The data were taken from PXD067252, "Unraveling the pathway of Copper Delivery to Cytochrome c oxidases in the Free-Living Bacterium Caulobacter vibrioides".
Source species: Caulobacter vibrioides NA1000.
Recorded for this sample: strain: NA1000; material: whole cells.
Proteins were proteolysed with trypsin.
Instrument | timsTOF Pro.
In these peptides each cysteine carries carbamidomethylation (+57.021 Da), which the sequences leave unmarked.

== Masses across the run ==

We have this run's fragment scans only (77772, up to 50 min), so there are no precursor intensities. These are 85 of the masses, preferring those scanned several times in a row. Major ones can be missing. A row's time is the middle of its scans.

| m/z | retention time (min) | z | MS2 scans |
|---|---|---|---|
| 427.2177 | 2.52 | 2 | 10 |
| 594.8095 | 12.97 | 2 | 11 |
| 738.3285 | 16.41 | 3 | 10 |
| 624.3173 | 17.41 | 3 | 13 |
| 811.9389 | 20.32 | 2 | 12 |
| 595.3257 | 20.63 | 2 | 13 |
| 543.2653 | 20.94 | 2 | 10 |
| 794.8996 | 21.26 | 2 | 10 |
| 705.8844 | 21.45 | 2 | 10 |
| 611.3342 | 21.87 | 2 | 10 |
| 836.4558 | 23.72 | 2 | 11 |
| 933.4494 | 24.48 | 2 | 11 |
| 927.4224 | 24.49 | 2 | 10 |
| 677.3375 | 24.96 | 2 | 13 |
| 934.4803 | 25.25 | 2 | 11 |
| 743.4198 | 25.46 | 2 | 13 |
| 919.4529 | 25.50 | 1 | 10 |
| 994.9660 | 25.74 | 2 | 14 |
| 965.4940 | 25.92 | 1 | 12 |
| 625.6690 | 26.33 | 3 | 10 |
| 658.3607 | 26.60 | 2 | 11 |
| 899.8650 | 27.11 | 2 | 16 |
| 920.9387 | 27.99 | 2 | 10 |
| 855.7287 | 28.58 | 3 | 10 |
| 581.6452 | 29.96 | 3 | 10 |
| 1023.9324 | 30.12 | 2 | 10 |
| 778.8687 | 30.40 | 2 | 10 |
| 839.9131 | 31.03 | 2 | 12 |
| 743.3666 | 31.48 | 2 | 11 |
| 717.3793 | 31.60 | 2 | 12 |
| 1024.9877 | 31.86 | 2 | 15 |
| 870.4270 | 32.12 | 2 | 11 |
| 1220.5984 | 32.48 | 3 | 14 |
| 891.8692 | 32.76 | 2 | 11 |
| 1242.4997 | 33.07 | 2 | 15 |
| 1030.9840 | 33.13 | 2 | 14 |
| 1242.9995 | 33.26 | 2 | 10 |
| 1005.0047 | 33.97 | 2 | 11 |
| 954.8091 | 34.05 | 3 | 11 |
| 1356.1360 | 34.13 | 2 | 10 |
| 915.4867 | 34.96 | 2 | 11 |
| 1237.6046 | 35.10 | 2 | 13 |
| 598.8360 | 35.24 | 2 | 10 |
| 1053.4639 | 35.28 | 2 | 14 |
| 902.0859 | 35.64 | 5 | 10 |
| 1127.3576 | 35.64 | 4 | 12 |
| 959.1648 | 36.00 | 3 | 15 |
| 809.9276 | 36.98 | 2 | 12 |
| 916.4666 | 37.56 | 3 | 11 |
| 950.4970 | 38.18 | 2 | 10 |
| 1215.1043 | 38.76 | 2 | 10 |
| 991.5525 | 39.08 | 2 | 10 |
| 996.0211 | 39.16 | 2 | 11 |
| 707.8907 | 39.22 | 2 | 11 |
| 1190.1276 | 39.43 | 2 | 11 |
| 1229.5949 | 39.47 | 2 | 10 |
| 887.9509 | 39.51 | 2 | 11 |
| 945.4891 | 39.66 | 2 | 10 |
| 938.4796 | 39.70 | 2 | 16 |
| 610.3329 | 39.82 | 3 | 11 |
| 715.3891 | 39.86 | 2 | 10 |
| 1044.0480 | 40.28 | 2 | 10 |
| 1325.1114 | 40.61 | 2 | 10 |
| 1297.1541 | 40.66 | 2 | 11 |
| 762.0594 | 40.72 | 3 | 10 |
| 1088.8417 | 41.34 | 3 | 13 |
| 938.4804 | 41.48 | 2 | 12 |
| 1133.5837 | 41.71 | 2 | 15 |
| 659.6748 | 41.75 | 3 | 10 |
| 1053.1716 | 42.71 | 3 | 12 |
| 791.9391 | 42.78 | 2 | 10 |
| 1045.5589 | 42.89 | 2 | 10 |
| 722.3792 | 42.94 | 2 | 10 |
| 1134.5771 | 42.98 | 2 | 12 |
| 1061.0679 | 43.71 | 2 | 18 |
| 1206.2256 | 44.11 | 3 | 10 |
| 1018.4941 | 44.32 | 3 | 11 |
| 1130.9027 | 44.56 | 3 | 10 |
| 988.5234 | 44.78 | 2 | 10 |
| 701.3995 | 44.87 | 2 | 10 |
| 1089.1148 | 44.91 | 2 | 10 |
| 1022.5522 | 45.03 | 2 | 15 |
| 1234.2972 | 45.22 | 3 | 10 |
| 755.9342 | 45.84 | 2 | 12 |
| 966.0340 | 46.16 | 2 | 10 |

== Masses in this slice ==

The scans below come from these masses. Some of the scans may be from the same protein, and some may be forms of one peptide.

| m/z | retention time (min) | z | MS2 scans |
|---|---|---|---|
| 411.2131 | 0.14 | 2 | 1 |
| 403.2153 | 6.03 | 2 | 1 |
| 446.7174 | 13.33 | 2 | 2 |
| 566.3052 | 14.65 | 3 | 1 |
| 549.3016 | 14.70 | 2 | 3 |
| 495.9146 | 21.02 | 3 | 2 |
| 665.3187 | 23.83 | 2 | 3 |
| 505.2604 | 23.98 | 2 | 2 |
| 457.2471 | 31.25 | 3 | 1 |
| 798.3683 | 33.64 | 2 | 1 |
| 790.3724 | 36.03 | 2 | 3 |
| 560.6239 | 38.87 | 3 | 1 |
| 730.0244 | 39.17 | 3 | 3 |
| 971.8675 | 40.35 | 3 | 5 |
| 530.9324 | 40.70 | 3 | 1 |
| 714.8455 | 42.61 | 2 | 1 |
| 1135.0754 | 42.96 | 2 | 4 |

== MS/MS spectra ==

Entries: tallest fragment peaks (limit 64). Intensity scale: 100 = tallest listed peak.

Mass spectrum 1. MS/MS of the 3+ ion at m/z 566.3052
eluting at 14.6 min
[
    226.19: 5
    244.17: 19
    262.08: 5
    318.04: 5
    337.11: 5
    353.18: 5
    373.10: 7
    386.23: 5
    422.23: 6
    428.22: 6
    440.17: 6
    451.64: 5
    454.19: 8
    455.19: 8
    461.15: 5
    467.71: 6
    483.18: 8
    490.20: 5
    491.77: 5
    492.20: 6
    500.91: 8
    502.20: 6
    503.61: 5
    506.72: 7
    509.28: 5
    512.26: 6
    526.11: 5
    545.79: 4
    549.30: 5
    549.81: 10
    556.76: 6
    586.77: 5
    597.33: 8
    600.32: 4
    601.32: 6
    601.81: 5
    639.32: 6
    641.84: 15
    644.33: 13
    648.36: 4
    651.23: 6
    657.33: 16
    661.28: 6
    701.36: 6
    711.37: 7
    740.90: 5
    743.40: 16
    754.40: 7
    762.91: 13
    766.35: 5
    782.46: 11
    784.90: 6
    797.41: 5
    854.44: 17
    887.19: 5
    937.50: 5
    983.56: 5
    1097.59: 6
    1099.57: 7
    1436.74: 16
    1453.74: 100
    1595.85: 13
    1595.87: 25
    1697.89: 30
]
What each peak is: y2 244.17, y5 644.33, y6 743.40, y10 1097.59, y10^2+ 549.30, y14^2+ 762.91, y15 1595.85, b6 600.32, b7 657.33, b9^2+ 428.22, b14 1453.74, y14-NH3^2+ 754.40, b5-NH3 455.19, b7-H2O 639.32, b14-NH3 1436.74
Peptide: TAANNKGPTVVERDPK, 99%

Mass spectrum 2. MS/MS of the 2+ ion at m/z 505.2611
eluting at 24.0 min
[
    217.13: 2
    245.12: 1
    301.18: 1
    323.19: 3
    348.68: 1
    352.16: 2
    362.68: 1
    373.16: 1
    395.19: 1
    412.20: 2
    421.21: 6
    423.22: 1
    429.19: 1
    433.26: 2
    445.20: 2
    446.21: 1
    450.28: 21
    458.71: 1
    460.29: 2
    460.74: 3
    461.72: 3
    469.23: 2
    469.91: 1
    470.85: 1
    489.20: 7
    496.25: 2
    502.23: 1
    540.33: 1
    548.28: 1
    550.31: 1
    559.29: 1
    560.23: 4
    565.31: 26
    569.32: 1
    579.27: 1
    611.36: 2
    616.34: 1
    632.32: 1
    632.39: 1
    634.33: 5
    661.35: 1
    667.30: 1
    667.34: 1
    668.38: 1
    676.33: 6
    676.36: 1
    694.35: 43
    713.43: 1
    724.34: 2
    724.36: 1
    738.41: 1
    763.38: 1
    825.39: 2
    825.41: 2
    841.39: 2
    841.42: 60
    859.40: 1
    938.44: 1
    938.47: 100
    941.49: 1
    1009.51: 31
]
What each peak is: y3 450.28, y4 565.31, y5 694.35, y6 841.42, y6^2+ 421.21, y7 938.47, b4 445.20, b5 560.23, y3-NH3 433.26, y4-NH3 548.28, y7-H2O^2+ 460.74, precursor-H2O^2+ 496.25, precursor 1009.51, internal PFED 489.20
Peptide: APFEDKFR, 99%

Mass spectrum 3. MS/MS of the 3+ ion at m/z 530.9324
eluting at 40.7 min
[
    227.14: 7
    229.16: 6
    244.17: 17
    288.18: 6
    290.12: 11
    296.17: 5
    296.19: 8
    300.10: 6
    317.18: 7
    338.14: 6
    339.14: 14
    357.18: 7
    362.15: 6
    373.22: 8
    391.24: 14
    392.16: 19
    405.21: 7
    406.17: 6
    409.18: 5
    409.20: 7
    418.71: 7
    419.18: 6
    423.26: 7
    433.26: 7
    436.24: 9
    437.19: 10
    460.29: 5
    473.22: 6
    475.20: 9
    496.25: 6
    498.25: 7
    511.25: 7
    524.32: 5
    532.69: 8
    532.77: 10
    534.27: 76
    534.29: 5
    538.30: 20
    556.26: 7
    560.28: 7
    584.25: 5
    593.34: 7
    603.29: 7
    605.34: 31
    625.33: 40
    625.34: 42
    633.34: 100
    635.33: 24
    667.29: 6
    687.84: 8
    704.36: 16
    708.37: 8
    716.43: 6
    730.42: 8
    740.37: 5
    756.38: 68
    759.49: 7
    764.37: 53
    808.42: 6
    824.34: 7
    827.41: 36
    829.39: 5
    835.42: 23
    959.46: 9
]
What each peak is: y2 244.17, y3 391.24, y4 538.30, y5 625.33, y6 756.38, y7 827.41, b3 338.14, b5 534.27, b6 633.34, b7 764.37, b8 835.42, y2-NH3 227.14, y7-H2O^2+ 405.21, b8-H2O^2+ 409.20, a6 605.34, internal AMS 290.12
Peptide: AEHPVVMAMSFFPK, 99%

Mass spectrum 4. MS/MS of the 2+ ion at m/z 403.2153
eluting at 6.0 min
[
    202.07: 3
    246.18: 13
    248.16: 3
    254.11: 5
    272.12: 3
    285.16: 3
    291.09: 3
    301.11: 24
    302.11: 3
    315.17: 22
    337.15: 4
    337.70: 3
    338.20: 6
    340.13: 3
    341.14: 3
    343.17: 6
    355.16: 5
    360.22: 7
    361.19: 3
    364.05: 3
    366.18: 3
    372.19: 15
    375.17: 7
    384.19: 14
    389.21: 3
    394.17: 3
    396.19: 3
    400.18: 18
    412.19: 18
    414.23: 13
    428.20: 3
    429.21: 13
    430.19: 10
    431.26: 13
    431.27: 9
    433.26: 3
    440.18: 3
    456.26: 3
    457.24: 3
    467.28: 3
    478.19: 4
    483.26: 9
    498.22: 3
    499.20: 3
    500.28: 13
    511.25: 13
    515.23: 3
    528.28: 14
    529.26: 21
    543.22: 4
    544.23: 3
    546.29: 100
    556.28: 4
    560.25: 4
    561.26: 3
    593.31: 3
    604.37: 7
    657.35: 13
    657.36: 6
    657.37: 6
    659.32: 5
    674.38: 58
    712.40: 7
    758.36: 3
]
What each peak is: y2 246.18, y3 360.22, y4 431.26, y5 546.29, y6 674.38, y6^2+ 337.70, b3 375.17, b5 560.25, b6 659.32, y4-NH3 414.23, y5-H2O 528.28, y5-NH3 529.26, y6-NH3 657.36, b4-H2O 428.20, b5-NH3 543.22, internal DAN 301.11, internal KDA 315.17, internal DANV 400.18, internal KDAN 429.21
Peptide: MKDANVK, 99%

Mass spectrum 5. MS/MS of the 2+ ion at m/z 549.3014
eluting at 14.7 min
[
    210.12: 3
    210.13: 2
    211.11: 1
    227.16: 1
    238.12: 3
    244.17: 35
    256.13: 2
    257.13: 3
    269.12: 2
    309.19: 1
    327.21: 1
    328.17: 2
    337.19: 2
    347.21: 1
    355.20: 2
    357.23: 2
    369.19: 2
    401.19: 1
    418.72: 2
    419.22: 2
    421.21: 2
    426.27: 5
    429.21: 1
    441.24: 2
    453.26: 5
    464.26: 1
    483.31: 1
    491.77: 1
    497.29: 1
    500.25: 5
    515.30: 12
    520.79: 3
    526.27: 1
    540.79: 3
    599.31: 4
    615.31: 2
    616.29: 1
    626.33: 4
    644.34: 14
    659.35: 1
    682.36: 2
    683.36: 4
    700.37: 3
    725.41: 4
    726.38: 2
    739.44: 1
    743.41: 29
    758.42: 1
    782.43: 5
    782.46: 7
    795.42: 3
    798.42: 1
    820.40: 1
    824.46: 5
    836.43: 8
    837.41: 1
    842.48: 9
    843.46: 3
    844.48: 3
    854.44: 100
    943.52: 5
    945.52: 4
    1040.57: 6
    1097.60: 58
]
Compared with scan 1, this peptide measures about 599.31 Da lighter. Shared peaks include that scan's y2, y5 and y6. Moved by the same mass: that scan's b14 to 854.44 (b8 here).
What each peak is: y2 244.17, y4 515.30, y5 644.34, y6 743.41, y7 842.48, y8 943.52, y9 1040.57, y9^2+ 520.79, b3 256.13, b4 355.20, b8 854.44, y4-H2O 497.29, y5-H2O 626.33, y6-NH3 726.38, y7-H2O 824.46, b3-H2O 238.12, b4-H2O 337.19, b8-H2O 836.43, b8-NH3 837.41, b8-H2O^2+ 418.72, precursor-NH3^2+ 540.79, precursor 1097.60, internal RDP 369.19, internal VERD 500.25
Peptide: GPTVVERDPK, 99%

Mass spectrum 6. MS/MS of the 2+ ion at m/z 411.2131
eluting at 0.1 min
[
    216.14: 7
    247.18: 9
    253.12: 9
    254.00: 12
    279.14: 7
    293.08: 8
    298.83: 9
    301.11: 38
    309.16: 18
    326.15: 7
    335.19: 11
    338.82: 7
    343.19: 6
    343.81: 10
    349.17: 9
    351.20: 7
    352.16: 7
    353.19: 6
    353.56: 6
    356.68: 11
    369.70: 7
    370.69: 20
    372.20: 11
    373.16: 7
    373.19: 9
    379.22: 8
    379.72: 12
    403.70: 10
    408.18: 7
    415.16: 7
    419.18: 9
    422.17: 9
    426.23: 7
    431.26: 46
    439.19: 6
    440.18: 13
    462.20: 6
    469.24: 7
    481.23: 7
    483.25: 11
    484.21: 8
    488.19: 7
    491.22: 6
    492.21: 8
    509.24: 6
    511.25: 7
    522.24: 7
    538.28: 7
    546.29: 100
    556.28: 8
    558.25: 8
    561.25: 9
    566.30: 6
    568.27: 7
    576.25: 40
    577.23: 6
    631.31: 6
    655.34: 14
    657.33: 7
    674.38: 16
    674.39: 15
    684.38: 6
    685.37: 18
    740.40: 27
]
Against scan 4, this peptide measures about 16.00 Da heavier. Recurring here: scan 4's y4, y5 and y6. Shifted by that mass: that scan's b5 to 576.25.
What each peak is: y4 431.26, y4^2+ 216.14, y5 546.29, y6 674.38, b4 462.20, b5 576.25, b3-H2O 373.16, precursor-CH4SO^2+ 379.22, internal DAN 301.11
Peptide: M[+15.9949]KDANVK, 99%

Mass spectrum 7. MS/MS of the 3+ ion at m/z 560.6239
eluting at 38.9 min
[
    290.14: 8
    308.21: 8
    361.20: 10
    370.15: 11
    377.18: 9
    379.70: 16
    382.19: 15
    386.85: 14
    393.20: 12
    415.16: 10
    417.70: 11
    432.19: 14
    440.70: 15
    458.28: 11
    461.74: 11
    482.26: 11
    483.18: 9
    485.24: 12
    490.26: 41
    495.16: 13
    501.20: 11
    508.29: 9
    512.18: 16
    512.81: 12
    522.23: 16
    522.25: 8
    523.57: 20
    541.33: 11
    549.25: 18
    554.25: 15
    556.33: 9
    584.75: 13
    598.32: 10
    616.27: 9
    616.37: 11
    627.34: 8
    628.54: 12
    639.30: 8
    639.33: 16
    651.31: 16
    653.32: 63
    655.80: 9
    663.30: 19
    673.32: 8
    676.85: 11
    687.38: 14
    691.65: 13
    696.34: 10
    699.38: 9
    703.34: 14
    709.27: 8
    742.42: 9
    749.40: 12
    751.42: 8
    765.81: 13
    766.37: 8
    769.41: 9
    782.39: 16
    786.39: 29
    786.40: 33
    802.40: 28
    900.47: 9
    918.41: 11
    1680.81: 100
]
What each peak is: y3 377.18, y4 490.26, y5 653.32, b5 508.29, b6 639.33, b7 786.40, y6-H2O^2+ 382.19
Peptide: AVVHTMFIQYLSDR, 90%

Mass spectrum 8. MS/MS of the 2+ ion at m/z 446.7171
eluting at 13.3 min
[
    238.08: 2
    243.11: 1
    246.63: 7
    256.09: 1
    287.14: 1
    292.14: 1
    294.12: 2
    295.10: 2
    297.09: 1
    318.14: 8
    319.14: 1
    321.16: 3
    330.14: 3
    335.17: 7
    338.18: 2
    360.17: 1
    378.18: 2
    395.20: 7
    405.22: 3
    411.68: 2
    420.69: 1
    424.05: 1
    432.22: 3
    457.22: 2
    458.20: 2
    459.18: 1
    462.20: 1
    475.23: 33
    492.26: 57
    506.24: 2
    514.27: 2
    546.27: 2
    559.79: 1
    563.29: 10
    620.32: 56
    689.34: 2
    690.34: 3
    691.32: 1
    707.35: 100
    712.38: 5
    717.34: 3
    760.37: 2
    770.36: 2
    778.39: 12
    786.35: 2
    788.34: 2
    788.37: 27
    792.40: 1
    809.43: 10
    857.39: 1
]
What each peak is: y2 338.18, y3 395.20, y4 492.26, y4^2+ 246.63, y5 563.29, y6 620.32, y7 707.35, y8 778.39, b4 330.14, y2-NH3 321.16, y3-NH3 378.18, y4-NH3 475.23, y5-NH3 546.27, y7-H2O 689.34, y8-H2O 760.37, b3-NH3 256.09, internal ASGA 287.14, internal PGY 318.14
Peptide: NASGAPGYR, 99%

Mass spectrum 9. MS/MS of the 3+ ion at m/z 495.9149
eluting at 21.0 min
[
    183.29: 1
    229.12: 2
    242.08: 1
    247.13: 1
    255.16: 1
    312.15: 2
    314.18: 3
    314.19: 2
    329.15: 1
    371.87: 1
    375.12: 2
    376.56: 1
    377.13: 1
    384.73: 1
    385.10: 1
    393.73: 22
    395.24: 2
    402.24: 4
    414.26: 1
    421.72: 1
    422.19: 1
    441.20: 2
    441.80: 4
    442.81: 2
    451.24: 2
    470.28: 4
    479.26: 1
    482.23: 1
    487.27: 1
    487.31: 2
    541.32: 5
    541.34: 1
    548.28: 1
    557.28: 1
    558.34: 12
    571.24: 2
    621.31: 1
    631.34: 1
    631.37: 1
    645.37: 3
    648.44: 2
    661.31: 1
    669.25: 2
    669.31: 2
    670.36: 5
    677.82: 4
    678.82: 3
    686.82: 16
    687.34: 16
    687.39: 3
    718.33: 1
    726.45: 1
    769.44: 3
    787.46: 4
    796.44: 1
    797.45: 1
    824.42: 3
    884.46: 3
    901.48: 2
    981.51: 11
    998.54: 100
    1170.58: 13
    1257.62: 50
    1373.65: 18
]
What each peak is: y4 487.31, y5 558.34, y6 687.39, y7^2+ 393.73, y8 901.48, y8^2+ 451.24, y9 998.54, y10^2+ 557.28, y11 1170.58, y12 1257.62, y13^2+ 686.82, b2 229.12, y2-NH3 314.19, y4-NH3 470.28, y5-NH3 541.32, y6-NH3 670.36, y7-H2O^2+ 384.73, y8-NH3 884.46, y9-NH3 981.51, y10-H2O^2+ 548.28, y13-H2O^2+ 677.82, internal PDV 312.15, internal DSGD 375.12
Peptide: LDSGDPDVEAGVRR, 99%

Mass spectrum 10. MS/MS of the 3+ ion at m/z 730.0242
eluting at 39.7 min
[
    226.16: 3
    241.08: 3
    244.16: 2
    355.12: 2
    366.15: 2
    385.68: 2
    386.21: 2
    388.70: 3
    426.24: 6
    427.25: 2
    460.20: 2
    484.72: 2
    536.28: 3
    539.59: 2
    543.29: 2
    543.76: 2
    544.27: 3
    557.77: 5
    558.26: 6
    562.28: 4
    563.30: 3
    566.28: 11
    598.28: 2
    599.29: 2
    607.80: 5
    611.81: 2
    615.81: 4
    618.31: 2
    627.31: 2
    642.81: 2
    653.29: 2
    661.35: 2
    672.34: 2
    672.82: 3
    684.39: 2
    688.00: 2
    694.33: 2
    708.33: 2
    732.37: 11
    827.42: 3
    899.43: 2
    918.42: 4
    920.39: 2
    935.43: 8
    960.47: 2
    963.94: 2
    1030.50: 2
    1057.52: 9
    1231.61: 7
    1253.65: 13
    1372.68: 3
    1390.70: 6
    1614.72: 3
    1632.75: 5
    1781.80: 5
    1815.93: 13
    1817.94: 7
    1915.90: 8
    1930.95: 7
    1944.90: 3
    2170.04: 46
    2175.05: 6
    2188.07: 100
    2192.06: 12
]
Compared with scan 3, this peptide measures about 597.28 Da heavier. Recurring here: scan 3's y2 and y7. Moved by the same mass: that scan's b3 to 935.43 (b8 here).
What each peak is: y2 244.16, y7 827.42, y9 1057.52, y11 1253.65, y12 1390.70, y16 1815.93, y17 1930.95, y18^2+ 1030.50, b5 598.28, b8 935.43, b10^2+ 566.28, b11^2+ 615.81, b16^2+ 899.43, b17 1944.90, y2-H2O 226.16, y12-H2O 1372.68, b2-NH3 241.08, b3-H2O 355.12, b10-NH3^2+ 557.77, b12-H2O^2+ 672.34, b12-NH3^2+ 672.82, b13-NH3^2+ 708.33, b15-H2O 1632.75, b17-H2O^2+ 963.94, precursor 2188.07, internal PKAE 426.24, b10-NH3^2+ isotope 558.26
Peptide: QEDPKAEHPVVMAMSFFPK, 99%

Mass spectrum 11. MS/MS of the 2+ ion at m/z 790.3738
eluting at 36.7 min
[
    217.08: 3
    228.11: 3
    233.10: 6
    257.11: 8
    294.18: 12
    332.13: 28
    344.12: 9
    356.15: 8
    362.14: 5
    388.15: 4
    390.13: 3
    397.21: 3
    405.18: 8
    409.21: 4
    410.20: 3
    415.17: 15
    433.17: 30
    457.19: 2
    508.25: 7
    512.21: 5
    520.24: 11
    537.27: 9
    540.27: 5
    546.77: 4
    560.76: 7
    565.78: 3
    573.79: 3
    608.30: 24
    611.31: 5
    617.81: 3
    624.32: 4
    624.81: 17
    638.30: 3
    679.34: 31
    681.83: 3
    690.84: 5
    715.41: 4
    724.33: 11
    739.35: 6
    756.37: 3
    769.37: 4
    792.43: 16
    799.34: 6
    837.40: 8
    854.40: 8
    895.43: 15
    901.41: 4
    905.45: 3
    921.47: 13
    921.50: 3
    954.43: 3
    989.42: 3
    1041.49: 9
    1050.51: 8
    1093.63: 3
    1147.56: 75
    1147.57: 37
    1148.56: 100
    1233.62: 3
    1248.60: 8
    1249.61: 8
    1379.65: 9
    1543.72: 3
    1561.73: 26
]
What each peak is: y2 294.18, y3 409.21, y4 537.27, y5 608.30, y6 679.34, y7 792.43, y8 921.47, y9 1050.51, y10 1147.56, y11 1248.60, y11^2+ 624.81, y12 1379.65, b3 332.13, b4 433.17, b8 901.41, y4-NH3 520.24, y10-NH3^2+ 565.78, b4-H2O 415.17, b5-H2O 512.21, b9-H2O 954.43, a4 405.18, internal MT 233.10, internal PEE 356.15, internal EMT 362.14, internal TPEE 457.19, internal PEELA 540.27, y10 isotope 1148.56, y11 isotope 1249.61
Peptide: AEMTPEELAAQDFK, 99%

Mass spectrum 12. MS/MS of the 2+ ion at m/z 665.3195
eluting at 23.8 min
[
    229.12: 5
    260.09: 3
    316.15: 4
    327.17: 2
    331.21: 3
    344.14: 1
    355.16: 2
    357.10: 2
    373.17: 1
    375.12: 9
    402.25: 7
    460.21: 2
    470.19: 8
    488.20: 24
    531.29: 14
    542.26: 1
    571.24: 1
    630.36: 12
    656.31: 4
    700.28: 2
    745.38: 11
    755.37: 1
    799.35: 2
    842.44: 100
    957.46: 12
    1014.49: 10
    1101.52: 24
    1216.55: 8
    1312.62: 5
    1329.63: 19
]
Relative to scan 9, the neutral mass is about 156.10 Da lighter. The peaks in common include that scan's b2. Shifted by that mass: that scan's y4 to 331.21 (y3 here), y5 to 402.25 (y4 here), y6 to 531.29 (y5 here), y8 to 745.38 (y7 here), y9 to 842.44 (y8 here).
What each peak is: y3 331.21, y4 402.25, y5 531.29, y6 630.36, y7 745.38, y8 842.44, y9 957.46, y10 1014.49, y11 1101.52, y12 1216.55, b2 229.12, b3 316.15, b4 373.17, b5 488.20, b7 700.28, b8 799.35, y11-H2O^2+ 542.26, b4-H2O 355.16, b5-H2O 470.19, a5 460.21, precursor-H2O^2+ 656.31, precursor 1329.63, internal DSG 260.09, internal DVE 344.14, internal DSGD 375.12
Peptide: LDSGDPDVEAGVR, 99%

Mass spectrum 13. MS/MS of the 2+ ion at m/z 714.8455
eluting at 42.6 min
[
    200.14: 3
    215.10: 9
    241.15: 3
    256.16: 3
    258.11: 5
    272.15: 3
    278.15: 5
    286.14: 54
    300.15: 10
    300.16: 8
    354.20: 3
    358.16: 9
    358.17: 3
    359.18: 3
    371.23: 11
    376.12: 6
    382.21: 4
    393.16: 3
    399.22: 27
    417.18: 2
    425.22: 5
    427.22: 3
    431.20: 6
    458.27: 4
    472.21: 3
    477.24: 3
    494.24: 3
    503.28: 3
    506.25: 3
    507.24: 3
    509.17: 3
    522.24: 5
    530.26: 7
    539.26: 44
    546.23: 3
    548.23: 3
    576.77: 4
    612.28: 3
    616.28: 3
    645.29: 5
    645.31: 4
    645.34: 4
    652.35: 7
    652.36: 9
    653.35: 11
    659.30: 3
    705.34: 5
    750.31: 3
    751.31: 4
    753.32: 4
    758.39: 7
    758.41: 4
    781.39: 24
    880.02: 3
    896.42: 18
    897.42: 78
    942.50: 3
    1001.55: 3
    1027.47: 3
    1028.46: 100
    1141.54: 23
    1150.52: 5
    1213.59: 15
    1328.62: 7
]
What each peak is: none
Peptide: no reliable match
Seems to contain ions of: VDALMDEINFMK/2 at m/z 713.34, with b2 215.10, y2 278.15, b3 286.14, b4 399.22, y3 425.22, b5 530.26, y4 539.26, b6 645.29, y5 652.35, y6 781.39, y7 896.42

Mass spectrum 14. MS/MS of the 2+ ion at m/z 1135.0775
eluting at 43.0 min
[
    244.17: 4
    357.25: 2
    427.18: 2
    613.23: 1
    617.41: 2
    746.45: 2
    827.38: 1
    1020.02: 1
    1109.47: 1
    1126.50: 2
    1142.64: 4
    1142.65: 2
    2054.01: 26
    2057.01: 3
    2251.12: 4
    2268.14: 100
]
What each peak is: none
Peptide: none found

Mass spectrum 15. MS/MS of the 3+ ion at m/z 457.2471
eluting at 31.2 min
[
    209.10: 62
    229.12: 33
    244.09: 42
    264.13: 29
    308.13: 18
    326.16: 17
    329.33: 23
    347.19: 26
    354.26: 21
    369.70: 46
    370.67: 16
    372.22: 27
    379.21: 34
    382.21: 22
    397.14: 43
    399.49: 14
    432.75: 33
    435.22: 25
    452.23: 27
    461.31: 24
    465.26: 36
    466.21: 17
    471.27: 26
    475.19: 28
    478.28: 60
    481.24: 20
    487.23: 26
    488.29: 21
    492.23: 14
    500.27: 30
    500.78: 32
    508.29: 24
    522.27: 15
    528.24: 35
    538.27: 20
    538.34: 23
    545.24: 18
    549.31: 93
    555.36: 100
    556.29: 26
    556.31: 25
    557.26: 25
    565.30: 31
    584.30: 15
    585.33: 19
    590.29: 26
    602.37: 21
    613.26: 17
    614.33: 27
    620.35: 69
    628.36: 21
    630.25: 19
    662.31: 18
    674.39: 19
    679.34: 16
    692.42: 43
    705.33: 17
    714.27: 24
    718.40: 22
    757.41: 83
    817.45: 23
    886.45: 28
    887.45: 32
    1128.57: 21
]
What each peak is: y4 478.28, y5 549.31, y6 620.35, y7 757.41, y7^2+ 379.21, y8 886.45, y9^2+ 500.27, y10 1128.57, y11^2+ 614.33, y8-NH3^2+ 435.22, y9^2+ isotope 500.78, y8 isotope 887.45
Peptide: AAVELEHAAGFVR, 99%

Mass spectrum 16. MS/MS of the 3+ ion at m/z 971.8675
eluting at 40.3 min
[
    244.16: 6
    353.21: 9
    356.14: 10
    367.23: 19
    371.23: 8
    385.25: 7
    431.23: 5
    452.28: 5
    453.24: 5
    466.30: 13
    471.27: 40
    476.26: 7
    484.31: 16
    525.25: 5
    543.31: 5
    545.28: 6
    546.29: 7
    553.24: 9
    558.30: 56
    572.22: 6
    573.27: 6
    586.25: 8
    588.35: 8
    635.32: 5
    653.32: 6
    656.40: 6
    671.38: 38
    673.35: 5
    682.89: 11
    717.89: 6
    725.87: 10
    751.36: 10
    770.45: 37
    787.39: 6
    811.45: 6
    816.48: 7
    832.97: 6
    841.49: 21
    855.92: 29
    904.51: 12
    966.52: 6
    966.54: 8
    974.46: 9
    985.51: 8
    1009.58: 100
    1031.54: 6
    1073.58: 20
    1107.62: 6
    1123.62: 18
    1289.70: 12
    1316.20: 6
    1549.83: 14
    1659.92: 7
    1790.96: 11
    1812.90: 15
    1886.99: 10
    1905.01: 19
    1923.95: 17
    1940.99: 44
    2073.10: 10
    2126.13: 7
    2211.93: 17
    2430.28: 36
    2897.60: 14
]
What each peak is: y4 471.27, y5 558.30, y6 671.38, y7 770.45, y8 841.49, y10 1009.58, y11 1123.62, y13^2+ 682.89, y16^2+ 811.45, y24 2430.28, b4 385.25, b5 484.31, b15^2+ 725.87, b16 1549.83, b18 1790.96, b19 1905.01, b21 2073.10, b4-H2O 367.23, b5-H2O 466.30, b19-H2O 1886.99, b22-H2O 2126.13, internal TGVL 371.23, internal PAAVL 452.28, internal LQNP 453.24, internal PSDHVV 635.32
Peptide: VALTVPSDHVVSSTGVLQNPAAVLSPAQR, 90%

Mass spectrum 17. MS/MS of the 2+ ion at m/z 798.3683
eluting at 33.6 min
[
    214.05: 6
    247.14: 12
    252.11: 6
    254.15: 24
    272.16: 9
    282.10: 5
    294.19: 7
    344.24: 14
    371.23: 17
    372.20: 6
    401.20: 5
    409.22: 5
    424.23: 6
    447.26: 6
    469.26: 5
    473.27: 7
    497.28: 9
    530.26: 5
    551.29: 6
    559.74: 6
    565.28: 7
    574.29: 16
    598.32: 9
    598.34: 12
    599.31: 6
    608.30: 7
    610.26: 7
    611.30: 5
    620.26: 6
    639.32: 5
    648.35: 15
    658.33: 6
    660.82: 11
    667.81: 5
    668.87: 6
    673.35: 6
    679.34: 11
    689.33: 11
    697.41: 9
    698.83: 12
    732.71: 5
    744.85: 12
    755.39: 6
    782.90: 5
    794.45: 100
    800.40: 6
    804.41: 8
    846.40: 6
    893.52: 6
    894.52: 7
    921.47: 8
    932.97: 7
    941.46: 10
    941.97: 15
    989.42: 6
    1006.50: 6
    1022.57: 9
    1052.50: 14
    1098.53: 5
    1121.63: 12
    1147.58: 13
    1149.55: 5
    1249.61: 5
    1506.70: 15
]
Against scan 11, this peptide measures about 15.99 Da heavier. Recurring here: that scan's y5, y6, y8 and y10.
What each peak is: y5 608.30, y6 679.34, y8 921.47, y10 1147.58, y10^2+ 574.29, y10-H2O^2+ 565.28, y12-H2O^2+ 689.33, y13-H2O 1506.70
Peptide: AEM[+15.9949]TPEELAAQDFK, 90%

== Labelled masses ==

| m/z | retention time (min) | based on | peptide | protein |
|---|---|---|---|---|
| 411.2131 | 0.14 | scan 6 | M[+15.9949]KDANVK | Membrane alanine aminopeptidase (A0A0H3C5Y0) |
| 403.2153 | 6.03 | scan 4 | MKDANVK | Membrane alanine aminopeptidase (A0A0H3C5Y0) |
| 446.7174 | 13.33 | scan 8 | NASGAPGYR | Membrane alanine aminopeptidase (A0A0H3C5Y0) |
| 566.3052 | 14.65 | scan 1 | TAANNKGPTVVERDPK | Membrane alanine aminopeptidase (A0A0H3C5Y0) |
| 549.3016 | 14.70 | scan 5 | GPTVVERDPK | Membrane alanine aminopeptidase (A0A0H3C5Y0) |
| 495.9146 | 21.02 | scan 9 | LDSGDPDVEAGVRR | Membrane alanine aminopeptidase (A0A0H3C5Y0) |
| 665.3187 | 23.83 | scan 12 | LDSGDPDVEAGVR | Membrane alanine aminopeptidase (A0A0H3C5Y0) |
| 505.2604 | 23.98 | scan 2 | APFEDKFR | Membrane alanine aminopeptidase (A0A0H3C5Y0) |
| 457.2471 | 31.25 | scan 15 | AAVELEHAAGFVR | NAD-dependent benzaldehyde dehydrogenase II (A0A0H3C9W2) |
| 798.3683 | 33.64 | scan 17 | AEM[+15.9949]TPEELAAQDFK | Membrane alanine aminopeptidase (A0A0H3C5Y0) |
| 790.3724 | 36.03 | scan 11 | AEMTPEELAAQDFK | Membrane alanine aminopeptidase (A0A0H3C5Y0) |
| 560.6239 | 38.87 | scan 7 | AVVHTMFIQYLSDR | DUF2332 domain-containing protein (A0A0H3CCU0) |
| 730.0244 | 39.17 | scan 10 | QEDPKAEHPVVMAMSFFPK | Membrane alanine aminopeptidase (A0A0H3C5Y0) |
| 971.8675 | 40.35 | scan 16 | VALTVPSDHVVSSTGVLQNPAAVLSPAQR | Membrane alanine aminopeptidase (A0A0H3C5Y0) |
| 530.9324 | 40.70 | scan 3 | AEHPVVMAMSFFPK | Membrane alanine aminopeptidase (A0A0H3C5Y0) |
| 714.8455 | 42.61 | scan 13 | not assigned | - |
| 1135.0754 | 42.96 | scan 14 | not assigned | - |

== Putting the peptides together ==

- Scans 1, 2, 3, 4, 5, 6, 8, 9, 10, 11, 12, 16 and 17: 11 peptides of Membrane alanine aminopeptidase (CCNA_01202, A0A0H3C5Y0). These scans cover residues 35-42, 57-65, 259-287, 349-367, 604-617, 628-643, 669-682 and 780-786 of its 807 residues.